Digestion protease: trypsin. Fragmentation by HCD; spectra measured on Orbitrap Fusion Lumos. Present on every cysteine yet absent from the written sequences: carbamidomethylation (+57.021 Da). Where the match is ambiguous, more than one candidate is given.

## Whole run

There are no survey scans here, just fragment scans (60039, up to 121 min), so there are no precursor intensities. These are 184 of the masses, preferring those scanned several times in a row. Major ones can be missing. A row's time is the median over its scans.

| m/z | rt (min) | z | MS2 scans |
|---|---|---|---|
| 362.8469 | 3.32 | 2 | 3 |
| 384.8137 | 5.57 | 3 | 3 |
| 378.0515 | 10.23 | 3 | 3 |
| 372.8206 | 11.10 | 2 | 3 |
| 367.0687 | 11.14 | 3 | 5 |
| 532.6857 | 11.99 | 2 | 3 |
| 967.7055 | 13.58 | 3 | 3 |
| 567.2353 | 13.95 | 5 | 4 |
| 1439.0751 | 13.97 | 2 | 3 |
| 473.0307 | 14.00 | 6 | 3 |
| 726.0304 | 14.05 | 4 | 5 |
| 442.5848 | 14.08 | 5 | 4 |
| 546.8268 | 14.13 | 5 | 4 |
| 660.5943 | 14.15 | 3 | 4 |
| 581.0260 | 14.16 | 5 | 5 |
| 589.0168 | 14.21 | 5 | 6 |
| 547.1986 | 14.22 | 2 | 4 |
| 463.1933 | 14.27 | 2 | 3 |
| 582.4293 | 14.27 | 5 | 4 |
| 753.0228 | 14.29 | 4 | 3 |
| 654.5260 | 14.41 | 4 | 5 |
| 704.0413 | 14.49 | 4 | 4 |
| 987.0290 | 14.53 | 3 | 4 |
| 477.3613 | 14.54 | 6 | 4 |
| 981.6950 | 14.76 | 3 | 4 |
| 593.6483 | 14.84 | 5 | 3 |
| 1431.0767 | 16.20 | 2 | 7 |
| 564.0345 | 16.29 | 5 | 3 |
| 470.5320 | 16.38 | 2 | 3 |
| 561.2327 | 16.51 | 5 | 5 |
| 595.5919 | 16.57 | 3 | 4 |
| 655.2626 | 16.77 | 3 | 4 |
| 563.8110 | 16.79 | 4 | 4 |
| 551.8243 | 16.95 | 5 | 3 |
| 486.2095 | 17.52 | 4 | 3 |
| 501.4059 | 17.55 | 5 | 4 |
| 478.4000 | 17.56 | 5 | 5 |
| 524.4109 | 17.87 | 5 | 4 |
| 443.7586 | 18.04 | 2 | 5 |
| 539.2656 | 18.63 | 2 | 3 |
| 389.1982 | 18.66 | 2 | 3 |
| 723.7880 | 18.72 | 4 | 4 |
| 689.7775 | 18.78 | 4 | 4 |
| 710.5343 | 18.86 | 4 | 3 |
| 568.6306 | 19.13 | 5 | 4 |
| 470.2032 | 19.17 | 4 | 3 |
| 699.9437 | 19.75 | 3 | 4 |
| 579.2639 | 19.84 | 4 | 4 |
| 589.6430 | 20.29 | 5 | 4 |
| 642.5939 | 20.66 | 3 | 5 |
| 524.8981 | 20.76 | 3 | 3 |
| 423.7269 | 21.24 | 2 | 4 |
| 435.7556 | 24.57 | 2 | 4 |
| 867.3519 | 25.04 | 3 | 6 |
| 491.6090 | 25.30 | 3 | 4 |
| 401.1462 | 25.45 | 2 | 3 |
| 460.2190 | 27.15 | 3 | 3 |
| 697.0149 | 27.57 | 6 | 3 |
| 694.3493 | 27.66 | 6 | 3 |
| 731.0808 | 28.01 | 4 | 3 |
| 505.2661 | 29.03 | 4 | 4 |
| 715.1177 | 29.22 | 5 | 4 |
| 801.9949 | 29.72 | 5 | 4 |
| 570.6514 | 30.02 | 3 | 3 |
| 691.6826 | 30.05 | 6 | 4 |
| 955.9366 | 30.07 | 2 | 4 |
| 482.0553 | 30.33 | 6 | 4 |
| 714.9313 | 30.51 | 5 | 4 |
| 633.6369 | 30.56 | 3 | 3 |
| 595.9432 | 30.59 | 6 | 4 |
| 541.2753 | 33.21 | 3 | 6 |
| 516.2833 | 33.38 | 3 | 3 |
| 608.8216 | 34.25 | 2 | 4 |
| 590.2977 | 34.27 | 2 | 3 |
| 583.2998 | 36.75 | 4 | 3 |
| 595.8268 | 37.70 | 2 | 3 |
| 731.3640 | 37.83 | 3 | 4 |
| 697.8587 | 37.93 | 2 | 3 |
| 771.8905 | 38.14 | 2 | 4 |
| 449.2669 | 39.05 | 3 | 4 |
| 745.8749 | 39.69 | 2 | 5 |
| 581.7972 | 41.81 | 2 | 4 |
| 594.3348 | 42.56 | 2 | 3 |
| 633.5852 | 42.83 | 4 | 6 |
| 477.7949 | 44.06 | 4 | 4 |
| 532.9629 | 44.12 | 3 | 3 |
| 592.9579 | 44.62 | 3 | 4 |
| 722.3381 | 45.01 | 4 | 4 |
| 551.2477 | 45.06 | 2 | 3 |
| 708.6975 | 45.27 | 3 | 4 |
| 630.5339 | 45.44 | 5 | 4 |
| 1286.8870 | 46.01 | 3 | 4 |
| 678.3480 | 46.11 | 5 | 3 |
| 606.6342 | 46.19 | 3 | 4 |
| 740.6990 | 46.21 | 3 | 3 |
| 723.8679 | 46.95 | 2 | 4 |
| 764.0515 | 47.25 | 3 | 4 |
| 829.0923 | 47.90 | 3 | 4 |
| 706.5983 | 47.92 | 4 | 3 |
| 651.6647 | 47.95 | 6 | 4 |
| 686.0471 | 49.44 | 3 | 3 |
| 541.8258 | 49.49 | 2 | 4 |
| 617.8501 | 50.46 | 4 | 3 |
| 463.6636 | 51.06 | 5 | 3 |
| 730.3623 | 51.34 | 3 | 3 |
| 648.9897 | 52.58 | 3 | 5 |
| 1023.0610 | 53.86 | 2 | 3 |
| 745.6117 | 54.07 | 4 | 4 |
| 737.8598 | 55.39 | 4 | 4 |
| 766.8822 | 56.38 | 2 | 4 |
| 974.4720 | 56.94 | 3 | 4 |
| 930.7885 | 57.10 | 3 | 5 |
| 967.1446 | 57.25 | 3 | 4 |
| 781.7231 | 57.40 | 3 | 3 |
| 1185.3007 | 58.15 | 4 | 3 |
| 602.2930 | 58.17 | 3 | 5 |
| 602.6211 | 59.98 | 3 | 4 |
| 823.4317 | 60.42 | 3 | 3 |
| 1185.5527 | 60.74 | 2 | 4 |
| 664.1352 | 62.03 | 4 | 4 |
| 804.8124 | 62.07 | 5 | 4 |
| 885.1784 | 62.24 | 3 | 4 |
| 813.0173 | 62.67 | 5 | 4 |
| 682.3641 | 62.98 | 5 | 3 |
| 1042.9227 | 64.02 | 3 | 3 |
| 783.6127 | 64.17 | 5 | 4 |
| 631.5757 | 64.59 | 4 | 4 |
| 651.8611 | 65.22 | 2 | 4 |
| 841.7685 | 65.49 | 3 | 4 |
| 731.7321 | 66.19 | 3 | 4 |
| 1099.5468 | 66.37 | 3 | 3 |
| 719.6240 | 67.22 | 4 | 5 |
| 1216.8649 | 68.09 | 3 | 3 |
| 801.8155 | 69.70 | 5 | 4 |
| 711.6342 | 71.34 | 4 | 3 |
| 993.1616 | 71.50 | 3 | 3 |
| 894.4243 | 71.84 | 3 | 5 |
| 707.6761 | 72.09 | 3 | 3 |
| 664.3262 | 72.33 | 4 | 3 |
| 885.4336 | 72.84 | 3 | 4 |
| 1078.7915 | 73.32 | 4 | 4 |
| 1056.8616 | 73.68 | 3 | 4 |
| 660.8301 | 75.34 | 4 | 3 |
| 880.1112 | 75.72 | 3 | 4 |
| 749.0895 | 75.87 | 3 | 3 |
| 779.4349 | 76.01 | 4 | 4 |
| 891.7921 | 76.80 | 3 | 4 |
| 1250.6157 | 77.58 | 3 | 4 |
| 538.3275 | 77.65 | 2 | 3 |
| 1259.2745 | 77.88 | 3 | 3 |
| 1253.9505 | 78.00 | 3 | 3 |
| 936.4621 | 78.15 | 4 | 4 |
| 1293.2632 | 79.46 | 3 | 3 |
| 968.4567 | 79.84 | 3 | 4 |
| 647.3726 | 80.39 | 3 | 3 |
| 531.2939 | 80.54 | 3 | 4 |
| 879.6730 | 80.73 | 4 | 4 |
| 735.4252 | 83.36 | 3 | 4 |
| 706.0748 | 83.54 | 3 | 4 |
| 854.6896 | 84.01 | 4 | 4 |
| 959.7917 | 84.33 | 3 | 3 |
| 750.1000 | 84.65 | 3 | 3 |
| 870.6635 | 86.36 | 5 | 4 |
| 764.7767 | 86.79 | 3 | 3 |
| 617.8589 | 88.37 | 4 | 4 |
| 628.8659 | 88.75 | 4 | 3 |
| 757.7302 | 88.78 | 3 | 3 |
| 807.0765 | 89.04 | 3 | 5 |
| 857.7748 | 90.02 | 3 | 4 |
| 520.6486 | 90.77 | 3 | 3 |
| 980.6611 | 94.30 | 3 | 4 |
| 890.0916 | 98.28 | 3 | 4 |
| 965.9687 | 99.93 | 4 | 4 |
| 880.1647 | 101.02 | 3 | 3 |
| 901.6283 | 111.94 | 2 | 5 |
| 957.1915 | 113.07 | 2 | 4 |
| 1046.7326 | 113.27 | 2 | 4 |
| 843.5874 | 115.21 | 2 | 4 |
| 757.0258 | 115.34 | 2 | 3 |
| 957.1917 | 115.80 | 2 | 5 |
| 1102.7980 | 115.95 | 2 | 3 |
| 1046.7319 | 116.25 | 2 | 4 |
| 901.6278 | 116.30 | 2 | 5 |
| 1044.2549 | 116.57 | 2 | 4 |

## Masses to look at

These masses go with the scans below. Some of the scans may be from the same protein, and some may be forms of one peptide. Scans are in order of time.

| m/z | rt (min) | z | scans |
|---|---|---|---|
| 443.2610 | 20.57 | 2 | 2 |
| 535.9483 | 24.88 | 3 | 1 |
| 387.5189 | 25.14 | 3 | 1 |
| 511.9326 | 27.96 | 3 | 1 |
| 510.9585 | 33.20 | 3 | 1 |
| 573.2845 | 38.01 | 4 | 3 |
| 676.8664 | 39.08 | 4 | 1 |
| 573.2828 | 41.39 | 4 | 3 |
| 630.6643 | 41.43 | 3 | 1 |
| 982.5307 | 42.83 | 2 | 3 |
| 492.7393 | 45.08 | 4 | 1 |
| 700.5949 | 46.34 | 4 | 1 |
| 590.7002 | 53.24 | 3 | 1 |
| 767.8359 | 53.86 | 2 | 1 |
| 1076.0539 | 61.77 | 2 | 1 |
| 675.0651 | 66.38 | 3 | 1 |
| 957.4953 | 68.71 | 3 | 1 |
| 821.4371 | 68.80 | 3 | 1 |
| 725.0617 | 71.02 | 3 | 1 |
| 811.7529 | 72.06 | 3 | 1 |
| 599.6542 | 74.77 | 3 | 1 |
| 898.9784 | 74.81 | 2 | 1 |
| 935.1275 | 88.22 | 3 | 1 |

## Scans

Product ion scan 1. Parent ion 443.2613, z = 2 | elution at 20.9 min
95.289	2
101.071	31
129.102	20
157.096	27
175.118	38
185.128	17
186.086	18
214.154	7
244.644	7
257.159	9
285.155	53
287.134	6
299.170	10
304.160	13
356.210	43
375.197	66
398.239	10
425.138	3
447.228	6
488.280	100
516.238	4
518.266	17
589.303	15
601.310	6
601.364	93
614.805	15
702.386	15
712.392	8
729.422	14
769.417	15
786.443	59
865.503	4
Rank 1: GVLQELAR (50%); alternatively anything else (50%)
Source protein: Glycerol-3-phosphate dehydrogenase [NAD(P)+] (gpsA, A0QRJ6), if the peptide is right
Identified fragments:
ion	m/z
immonium Q	101.071
a2	129.102
b2	157.096
y1	175.118
y4++	244.644
y6-H2O++	356.210
b4	398.239
y4	488.280
y6-NH3	712.392
y6	729.422
Probable second peptide in the scan: IALAAGQSR, 2+, precursor 443.76. Ions: b2 185.128, y4 447.228, y5 518.266, y6 589.303, y7 702.386

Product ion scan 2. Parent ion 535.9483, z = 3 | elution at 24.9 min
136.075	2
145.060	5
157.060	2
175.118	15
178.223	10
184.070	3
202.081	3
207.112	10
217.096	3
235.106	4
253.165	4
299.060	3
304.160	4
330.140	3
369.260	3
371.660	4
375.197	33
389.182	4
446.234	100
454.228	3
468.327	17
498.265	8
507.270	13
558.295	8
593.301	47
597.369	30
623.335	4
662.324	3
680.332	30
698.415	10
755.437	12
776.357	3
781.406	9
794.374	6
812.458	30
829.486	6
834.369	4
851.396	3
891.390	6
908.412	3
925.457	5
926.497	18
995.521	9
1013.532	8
Rank 1: LRVVETGGNSFAAER (99%)
Identified fragments:
ion	m/z
y1	175.118
internal NS-H2O	184.070
internal NS	202.081
internal SF-CO	207.112
internal SF-H2O	217.096
internal SF	235.106
b2-NH3	253.165
y2	304.160
internal TGGN	330.140
b3	369.260
y3	375.197
y7-NH3++	389.182
y4	446.234
b4	468.327
b10-H2O++	498.265
b10++	507.270
y5	593.301
b5	597.369
y6-H2O	662.324
y6	680.332
b6	698.415
b7	755.437
y7	794.374
b8	812.458
y8-NH3	834.369
y8	851.396
y9-NH3	891.390
y9	908.412
b9	926.497
b10-H2O	995.521
b10	1013.532

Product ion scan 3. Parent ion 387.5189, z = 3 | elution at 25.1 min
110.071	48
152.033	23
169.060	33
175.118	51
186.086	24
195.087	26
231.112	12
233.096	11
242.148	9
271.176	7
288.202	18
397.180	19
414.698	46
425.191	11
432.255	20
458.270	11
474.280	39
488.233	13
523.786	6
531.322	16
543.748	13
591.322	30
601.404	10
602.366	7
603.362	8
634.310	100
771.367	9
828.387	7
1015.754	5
Rank 1: GQFGHCWVR[Methyl] (35%); alternatively anything else (65%)
Identified fragments:
ion	m/z
immonium H	110.071
b2-NH3	169.060
b2	186.086
internal GH	195.087
y2-NH3	271.176
y2	288.202
y6++	414.698
y3	474.280
y7++	488.233
y8-NH3++	543.748
y4	634.310
y5	771.367
y6	828.387

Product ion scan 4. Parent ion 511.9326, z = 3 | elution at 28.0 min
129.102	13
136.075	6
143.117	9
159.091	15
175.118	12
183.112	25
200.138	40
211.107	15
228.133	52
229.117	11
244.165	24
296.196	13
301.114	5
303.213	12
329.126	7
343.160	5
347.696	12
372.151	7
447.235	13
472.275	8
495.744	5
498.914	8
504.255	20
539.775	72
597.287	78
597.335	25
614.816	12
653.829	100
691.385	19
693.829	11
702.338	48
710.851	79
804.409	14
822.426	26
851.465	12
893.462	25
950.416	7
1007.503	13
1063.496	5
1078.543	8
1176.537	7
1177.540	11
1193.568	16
Rank 1: INIDANAMYRQPK (99%)
Identified fragments:
ion	m/z
y1-H2O	129.102
immonium Y	136.075
a2	200.138
b2-NH3	211.107
b2	228.133
internal ID	229.117
y2	244.165
internal DAN	301.114
internal NID	343.160
internal DANA	372.151
y7++	447.235
y8-NH3++	495.744
y8++	504.255
y9++	539.775
y10++	597.287
y11++	653.829
y5	691.385
y12-NH3++	702.338
y12++	710.851
y6	822.426
y7	893.462
y8	1007.503
y9	1078.543
y10-NH3	1176.537
y10	1193.568

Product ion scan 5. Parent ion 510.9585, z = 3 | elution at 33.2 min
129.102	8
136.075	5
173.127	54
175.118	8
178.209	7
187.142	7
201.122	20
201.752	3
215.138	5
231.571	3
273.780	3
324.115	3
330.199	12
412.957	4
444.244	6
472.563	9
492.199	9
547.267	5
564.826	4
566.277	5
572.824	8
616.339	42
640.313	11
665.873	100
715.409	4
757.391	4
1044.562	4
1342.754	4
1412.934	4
Rank 1: TVVSSGLIDRVTQR (90%)
Identified fragments:
ion	m/z
a2	173.127
y1	175.118
b2	201.122
y5++	330.199
y10++	572.824
y11++	616.339
y12++	665.873
y13++	715.409
y6-NH3	757.391

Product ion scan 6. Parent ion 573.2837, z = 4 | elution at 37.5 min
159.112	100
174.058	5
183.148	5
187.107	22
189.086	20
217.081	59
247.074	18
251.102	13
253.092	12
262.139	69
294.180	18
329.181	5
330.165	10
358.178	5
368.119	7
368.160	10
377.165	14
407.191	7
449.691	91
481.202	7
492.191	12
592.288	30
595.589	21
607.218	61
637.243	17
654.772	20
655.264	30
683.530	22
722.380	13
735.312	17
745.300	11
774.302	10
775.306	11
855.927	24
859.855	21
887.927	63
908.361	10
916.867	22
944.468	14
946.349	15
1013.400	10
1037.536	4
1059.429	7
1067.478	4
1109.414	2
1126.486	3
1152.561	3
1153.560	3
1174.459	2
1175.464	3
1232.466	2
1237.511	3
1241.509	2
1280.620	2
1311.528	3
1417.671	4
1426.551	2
Rank 1: no reliable match

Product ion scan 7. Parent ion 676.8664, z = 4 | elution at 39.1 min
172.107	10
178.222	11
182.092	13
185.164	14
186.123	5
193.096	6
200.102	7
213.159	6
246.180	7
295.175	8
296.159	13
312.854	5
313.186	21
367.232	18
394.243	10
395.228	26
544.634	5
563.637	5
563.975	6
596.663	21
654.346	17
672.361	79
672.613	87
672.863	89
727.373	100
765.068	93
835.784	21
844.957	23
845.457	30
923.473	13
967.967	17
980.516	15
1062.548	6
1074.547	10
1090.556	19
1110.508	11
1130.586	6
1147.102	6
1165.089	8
Rank 1: QALVIGYGDVGKGSAQSLRQEGMIVK (90%)
Identified fragments:
ion	m/z
a2	172.107
b2-H2O	182.092
internal LV-CO	185.164
internal GK	186.123
b2	200.102
internal LV	213.159
y2	246.180
b3-H2O	295.175
b3-NH3	296.159
b3	313.186
b4-H2O	394.243
b4-NH3	395.228
y15+++	544.634
y16+++	563.637
y16+++ isotope	563.975
y17+++	596.663
precursor-H2O++++	672.361
precursor-NH3++++	672.613
precursor-NH3++++ isotope	672.863
y21+++	727.373
y22+++	765.068
y24+++	835.784
y16++	844.957
y16++ isotope	845.457
y19++	980.516
y21++	1090.556
y22++	1147.102
b23-NH3++	1165.089

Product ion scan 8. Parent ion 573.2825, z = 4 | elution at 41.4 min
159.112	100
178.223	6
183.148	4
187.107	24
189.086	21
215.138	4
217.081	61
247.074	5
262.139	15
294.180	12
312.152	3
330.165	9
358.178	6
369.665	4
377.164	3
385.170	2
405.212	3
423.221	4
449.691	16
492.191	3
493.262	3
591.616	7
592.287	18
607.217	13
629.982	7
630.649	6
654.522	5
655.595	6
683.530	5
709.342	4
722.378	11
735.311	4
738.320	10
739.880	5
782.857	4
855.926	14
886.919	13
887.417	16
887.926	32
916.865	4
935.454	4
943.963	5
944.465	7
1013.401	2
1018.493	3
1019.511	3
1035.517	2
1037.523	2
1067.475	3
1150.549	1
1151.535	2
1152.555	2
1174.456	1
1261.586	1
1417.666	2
Rank 1: not identified

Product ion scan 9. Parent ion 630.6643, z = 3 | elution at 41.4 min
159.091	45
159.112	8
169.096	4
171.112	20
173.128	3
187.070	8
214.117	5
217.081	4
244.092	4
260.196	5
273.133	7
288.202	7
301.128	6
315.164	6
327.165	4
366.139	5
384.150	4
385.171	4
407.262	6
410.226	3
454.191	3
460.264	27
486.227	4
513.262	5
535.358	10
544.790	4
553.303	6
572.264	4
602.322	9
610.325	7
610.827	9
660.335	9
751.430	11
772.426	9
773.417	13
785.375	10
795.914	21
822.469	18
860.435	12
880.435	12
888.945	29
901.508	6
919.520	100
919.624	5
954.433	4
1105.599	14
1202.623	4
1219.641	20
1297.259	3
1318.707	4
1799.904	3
Rank 1: LGEGNTVNWPATDKFIK (99%)
Identified fragments:
ion	m/z
immonium W	159.091
internal PA	169.096
b2	171.112
internal GE	187.070
internal VN	214.117
internal TD	217.081
internal GEG	244.092
y2	260.196
internal NW-CO	273.133
internal NW	301.128
internal NTV	315.164
internal PATD	385.171
y3	407.262
b5-NH3	454.191
y8++	460.264
internal PATDK	513.262
y4	535.358
y9-NH3++	544.790
y9++	553.303
b6	572.264
y10++	610.325
y10++ isotope	610.827
internal PATDKF	660.335
y6	751.430
b8	785.375
y14++	795.914
y7	822.469
y15++	860.435
y16-NH3++	880.435
y16++	888.945
y8-H2O	901.508
y8	919.520
b9-NH3	954.433
y9	1105.599
y10-NH3	1202.623
y10	1219.641
y11	1318.707

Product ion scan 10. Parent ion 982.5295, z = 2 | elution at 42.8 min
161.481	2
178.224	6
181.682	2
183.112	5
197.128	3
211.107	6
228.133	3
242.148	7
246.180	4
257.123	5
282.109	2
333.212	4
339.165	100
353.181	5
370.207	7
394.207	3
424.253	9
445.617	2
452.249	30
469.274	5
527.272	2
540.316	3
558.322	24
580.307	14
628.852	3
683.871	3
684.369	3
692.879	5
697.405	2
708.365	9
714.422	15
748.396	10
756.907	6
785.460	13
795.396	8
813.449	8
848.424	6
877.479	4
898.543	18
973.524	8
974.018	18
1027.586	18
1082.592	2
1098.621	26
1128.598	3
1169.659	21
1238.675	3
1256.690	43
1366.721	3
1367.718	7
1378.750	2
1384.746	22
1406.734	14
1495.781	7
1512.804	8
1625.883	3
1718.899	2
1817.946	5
Rank 1: not identified

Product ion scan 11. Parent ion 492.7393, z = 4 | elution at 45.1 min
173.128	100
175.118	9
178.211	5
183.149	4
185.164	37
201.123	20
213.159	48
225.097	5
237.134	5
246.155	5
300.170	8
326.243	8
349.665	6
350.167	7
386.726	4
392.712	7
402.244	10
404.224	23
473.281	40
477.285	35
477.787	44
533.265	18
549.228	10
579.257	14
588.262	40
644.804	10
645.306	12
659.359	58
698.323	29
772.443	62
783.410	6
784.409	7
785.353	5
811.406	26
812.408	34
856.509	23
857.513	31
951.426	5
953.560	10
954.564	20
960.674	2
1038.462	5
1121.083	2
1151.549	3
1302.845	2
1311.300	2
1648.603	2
Rank 1: HSVGFDRFNDLFESAAR (90%)
Identified fragments:
ion	m/z
y1	175.118
b2	225.097
y2	246.155
y4	404.224
y5	533.265
b10-H2O++	579.257
b10++	588.262
b11++	644.804
b11++ isotope	645.306
y10-H2O	1151.549

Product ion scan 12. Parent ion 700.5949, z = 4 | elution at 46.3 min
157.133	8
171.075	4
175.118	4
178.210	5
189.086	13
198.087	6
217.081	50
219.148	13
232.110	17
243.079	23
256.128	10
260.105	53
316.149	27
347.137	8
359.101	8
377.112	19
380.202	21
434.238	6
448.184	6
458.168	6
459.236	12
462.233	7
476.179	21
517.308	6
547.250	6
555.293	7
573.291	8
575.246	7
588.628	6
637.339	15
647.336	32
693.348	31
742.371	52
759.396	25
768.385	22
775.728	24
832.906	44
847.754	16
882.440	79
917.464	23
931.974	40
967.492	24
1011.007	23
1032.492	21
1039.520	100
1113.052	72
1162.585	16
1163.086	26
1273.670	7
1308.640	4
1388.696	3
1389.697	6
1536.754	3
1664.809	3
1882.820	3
Rank 1: VCSEVFGSAIVEFDKIDSAP[Oxidation]EEKAR (30%); alternatively anything else (70%)
Identified fragments:
ion	m/z
y1	175.118
internal SE-CO	189.086
internal SE	217.081
a2	232.110
b2	260.105
internal SEV	316.149
b3	347.137
internal CSE-H2O	359.101
internal CSE	377.112
a4	448.184
b4-H2O	458.168
b4	476.179
a5	547.250
b5	575.246
y19+++	693.348
y20+++	742.371
b16-H2O++	882.440
y16++	931.974
y17++	967.492
y18++	1011.007
y19++	1039.520
y20++	1113.052
y21++	1162.585
y21++ isotope	1163.086

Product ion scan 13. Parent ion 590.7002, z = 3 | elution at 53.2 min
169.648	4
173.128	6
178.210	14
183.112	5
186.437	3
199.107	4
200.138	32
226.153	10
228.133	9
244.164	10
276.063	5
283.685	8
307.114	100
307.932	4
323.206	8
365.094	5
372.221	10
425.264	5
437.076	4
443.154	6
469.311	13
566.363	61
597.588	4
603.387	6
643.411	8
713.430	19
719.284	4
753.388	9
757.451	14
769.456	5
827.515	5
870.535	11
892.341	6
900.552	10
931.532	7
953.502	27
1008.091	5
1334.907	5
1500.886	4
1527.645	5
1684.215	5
Rank 1: VVKLYPSILNQIAIAK (90%)
Identified fragments:
ion	m/z
y2-H2O	200.138
b5	603.387
y6	643.411
y13-H2O++	713.430
y7	757.451
b7-H2O	769.456
y8	870.535
b8	900.552

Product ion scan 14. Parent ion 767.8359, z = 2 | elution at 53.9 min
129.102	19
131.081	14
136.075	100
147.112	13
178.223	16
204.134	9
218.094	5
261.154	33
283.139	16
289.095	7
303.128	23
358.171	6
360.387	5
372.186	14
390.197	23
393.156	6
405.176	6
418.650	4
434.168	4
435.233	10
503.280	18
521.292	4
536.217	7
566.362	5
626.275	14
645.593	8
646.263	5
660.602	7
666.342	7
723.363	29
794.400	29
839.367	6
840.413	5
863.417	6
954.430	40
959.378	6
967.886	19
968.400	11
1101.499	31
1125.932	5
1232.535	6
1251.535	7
Rank 1: ELYADTHEDAEGGK (65%); alternatively anything else (35%)
Identified fragments:
ion	m/z
y1-H2O	129.102
immonium Y	136.075
y1	147.112
y2	204.134
y3	261.154
y4-H2O	372.186
y4	390.197

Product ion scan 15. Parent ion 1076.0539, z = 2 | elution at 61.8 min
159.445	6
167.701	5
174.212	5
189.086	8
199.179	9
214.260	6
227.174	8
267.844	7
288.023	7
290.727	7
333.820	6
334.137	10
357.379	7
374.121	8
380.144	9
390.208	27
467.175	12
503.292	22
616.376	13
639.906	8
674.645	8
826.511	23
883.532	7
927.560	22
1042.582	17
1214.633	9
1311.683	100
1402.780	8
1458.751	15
Rank 1: LLSTYDFPGDDTPIIIGSAR (99%)
Identified fragments:
ion	m/z
internal ST	189.086
a2	199.179
b2	227.174
internal TYD	380.144
y4	390.208
internal STYD	467.175
y5	503.292
y6	616.376
y8	826.511
y9	927.560
y10	1042.582
y12	1214.633
y13	1311.683
y14	1458.751

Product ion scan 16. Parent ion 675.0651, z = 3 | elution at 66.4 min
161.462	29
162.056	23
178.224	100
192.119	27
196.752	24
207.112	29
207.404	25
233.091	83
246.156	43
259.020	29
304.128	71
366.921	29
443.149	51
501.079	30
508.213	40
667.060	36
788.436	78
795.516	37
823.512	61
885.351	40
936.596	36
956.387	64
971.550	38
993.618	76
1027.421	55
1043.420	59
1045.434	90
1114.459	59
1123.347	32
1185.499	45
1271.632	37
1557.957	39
Rank 1: RLGVIGAGVIGLELGSVWAR (90%)
Identified fragments:
ion	m/z
y2	246.156
y7	788.436
a9	795.516
b9	823.512
b10	936.596
b11	993.618

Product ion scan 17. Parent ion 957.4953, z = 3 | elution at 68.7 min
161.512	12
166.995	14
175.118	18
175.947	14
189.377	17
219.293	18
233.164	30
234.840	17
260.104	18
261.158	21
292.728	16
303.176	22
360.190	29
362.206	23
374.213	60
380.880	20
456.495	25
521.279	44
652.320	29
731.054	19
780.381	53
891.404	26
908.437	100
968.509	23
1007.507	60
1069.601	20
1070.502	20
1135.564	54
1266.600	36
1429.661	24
Rank 1: FLTLANADKLGTPVYMQVQQMFAQR (99%)
Identified fragments:
ion	m/z
y1	175.118
a2	233.164
internal MQ	260.104
b2	261.158
y2	303.176
internal PVY	360.190
b3	362.206
y3	374.213
y4	521.279
y5	652.320
y6	780.381
y7-NH3	891.404
y7	908.437
y8	1007.507
b10-H2O	1069.601
y9	1135.564
y10	1266.600
y11	1429.661

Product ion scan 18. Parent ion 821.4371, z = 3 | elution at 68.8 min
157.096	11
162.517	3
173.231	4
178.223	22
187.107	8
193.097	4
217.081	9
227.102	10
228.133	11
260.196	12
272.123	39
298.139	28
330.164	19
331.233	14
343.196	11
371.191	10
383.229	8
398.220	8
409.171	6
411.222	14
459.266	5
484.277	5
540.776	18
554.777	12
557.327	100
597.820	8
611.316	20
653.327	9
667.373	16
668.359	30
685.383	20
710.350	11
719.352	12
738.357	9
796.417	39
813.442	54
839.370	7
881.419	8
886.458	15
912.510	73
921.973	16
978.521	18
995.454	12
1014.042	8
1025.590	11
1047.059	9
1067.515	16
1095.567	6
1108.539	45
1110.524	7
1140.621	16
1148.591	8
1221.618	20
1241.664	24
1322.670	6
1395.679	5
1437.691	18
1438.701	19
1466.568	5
Rank 1: no reliable match

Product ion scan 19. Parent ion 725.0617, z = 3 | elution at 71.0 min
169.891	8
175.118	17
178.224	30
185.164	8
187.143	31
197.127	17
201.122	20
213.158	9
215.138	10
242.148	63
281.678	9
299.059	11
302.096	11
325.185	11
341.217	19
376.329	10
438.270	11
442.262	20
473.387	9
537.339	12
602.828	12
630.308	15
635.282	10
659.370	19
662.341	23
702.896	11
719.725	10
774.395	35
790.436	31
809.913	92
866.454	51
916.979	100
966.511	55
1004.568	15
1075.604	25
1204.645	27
Rank 1: GAIVTLADDIEATLKASEISR (99%)
Identified fragments:
ion	m/z
y1	175.118
internal IV-CO	185.164
internal TL-CO	187.143
internal TL-H2O	197.127
internal VT	201.122
internal IV	213.158
internal TL	215.138
b3	242.148
internal ADD	302.096
b4	341.217
b5	442.262
b6-H2O	537.339
y11++	602.828
y12++	659.370
y6	662.341
y14++	774.395
y7	790.436
y15++	809.913
y16++	866.454
y17++	916.979
y18++	966.511
y9	1004.568
y10	1075.604
y11	1204.645

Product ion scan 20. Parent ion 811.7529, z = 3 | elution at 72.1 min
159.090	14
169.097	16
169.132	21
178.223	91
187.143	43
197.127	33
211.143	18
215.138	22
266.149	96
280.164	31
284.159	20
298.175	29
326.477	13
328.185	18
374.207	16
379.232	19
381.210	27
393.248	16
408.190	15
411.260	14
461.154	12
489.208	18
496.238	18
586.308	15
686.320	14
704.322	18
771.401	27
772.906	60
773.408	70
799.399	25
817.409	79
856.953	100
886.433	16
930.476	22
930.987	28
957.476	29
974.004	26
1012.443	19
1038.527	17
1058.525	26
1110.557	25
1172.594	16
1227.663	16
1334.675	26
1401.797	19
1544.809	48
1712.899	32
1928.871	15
Rank 1: LTGSGASFPAPIYLTWFKDFSK (99%)
Identified fragments:
ion	m/z
immonium W	159.090
internal PA	169.097
a2	187.143
b2-H2O	197.127
internal PI	211.143
b2	215.138
internal PAP	266.149
internal PIY	374.207
internal PAPI	379.232
y3	381.210
y4	496.238
y9++	586.308
y6	771.401
y12++	772.906
y12++ isotope	773.408
y14++	856.953
y15++	930.476
y7	957.476
y16++	974.004
y8	1058.525
y10	1334.675
y12	1544.809
y14	1712.899

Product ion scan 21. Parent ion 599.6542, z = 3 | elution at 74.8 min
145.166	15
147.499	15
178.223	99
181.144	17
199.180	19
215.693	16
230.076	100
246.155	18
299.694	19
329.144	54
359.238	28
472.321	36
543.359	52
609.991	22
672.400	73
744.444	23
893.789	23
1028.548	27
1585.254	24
Rank 1: DNVIVDLGNNAEALLAR (99%)
Identified fragments:
ion	m/z
b2	230.076
y2	246.155
b3	329.144
y3	359.238
y4	472.321
y5	543.359
y6	672.400
y10	1028.548

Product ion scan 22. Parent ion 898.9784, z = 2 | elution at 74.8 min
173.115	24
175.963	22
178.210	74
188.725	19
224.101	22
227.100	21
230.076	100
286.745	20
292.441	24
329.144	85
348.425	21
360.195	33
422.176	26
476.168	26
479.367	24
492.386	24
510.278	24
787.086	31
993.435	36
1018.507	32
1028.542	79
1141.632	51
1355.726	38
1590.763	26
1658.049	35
Same neutral mass as scan 21, in a different charge state and at about the same time. Shared peaks include scan 21's b2, b3 and y10.
Rank 1: DNVIVDLGNNAEALLAR (90%)
Identified fragments:
ion	m/z
b2	230.076
b3	329.144
y10	1028.542
y11	1141.632
y13	1355.726

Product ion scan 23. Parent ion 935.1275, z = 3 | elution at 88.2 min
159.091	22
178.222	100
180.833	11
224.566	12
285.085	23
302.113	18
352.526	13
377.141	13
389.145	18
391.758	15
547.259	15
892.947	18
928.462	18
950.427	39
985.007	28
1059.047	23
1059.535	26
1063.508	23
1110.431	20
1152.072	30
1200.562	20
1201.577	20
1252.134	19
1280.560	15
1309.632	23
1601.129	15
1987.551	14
Rank 1: no reliable match

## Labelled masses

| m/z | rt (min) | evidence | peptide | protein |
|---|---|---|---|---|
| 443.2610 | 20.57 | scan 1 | GVLQELAR (uncertain) | gpsA, if the peptide is right |
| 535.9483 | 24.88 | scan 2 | LRVVETGGNSFAAER | - |
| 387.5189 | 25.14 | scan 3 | GQFGHCWVR[Methyl] (only a guess) | - |
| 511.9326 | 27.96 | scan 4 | INIDANAMYRQPK | - |
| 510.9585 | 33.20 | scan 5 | TVVSSGLIDRVTQR | - |
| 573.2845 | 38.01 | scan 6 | unlabelled | - |
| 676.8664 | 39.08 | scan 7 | QALVIGYGDVGKGSAQSLRQEGMIVK | - |
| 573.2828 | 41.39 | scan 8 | unlabelled | - |
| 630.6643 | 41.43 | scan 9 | LGEGNTVNWPATDKFIK | - |
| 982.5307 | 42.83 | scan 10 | unlabelled | - |
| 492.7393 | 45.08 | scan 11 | HSVGFDRFNDLFESAAR | - |
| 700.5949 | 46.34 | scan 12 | VCSEVFGSAIVEFDKIDSAP[Oxidation]EEKAR (only a guess) | - |
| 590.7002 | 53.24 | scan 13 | VVKLYPSILNQIAIAK | - |
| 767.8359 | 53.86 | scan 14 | ELYADTHEDAEGGK (uncertain) | - |
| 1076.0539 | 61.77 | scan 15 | LLSTYDFPGDDTPIIIGSAR | - |
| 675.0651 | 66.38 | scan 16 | RLGVIGAGVIGLELGSVWAR | - |
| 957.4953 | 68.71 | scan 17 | FLTLANADKLGTPVYMQVQQMFAQR | - |
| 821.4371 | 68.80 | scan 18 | unlabelled | - |
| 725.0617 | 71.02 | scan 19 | GAIVTLADDIEATLKASEISR | - |
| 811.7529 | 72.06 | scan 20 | LTGSGASFPAPIYLTWFKDFSK | - |
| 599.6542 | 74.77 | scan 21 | DNVIVDLGNNAEALLAR | - |
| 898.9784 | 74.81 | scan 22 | DNVIVDLGNNAEALLAR | - |
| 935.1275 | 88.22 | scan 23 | unlabelled | - |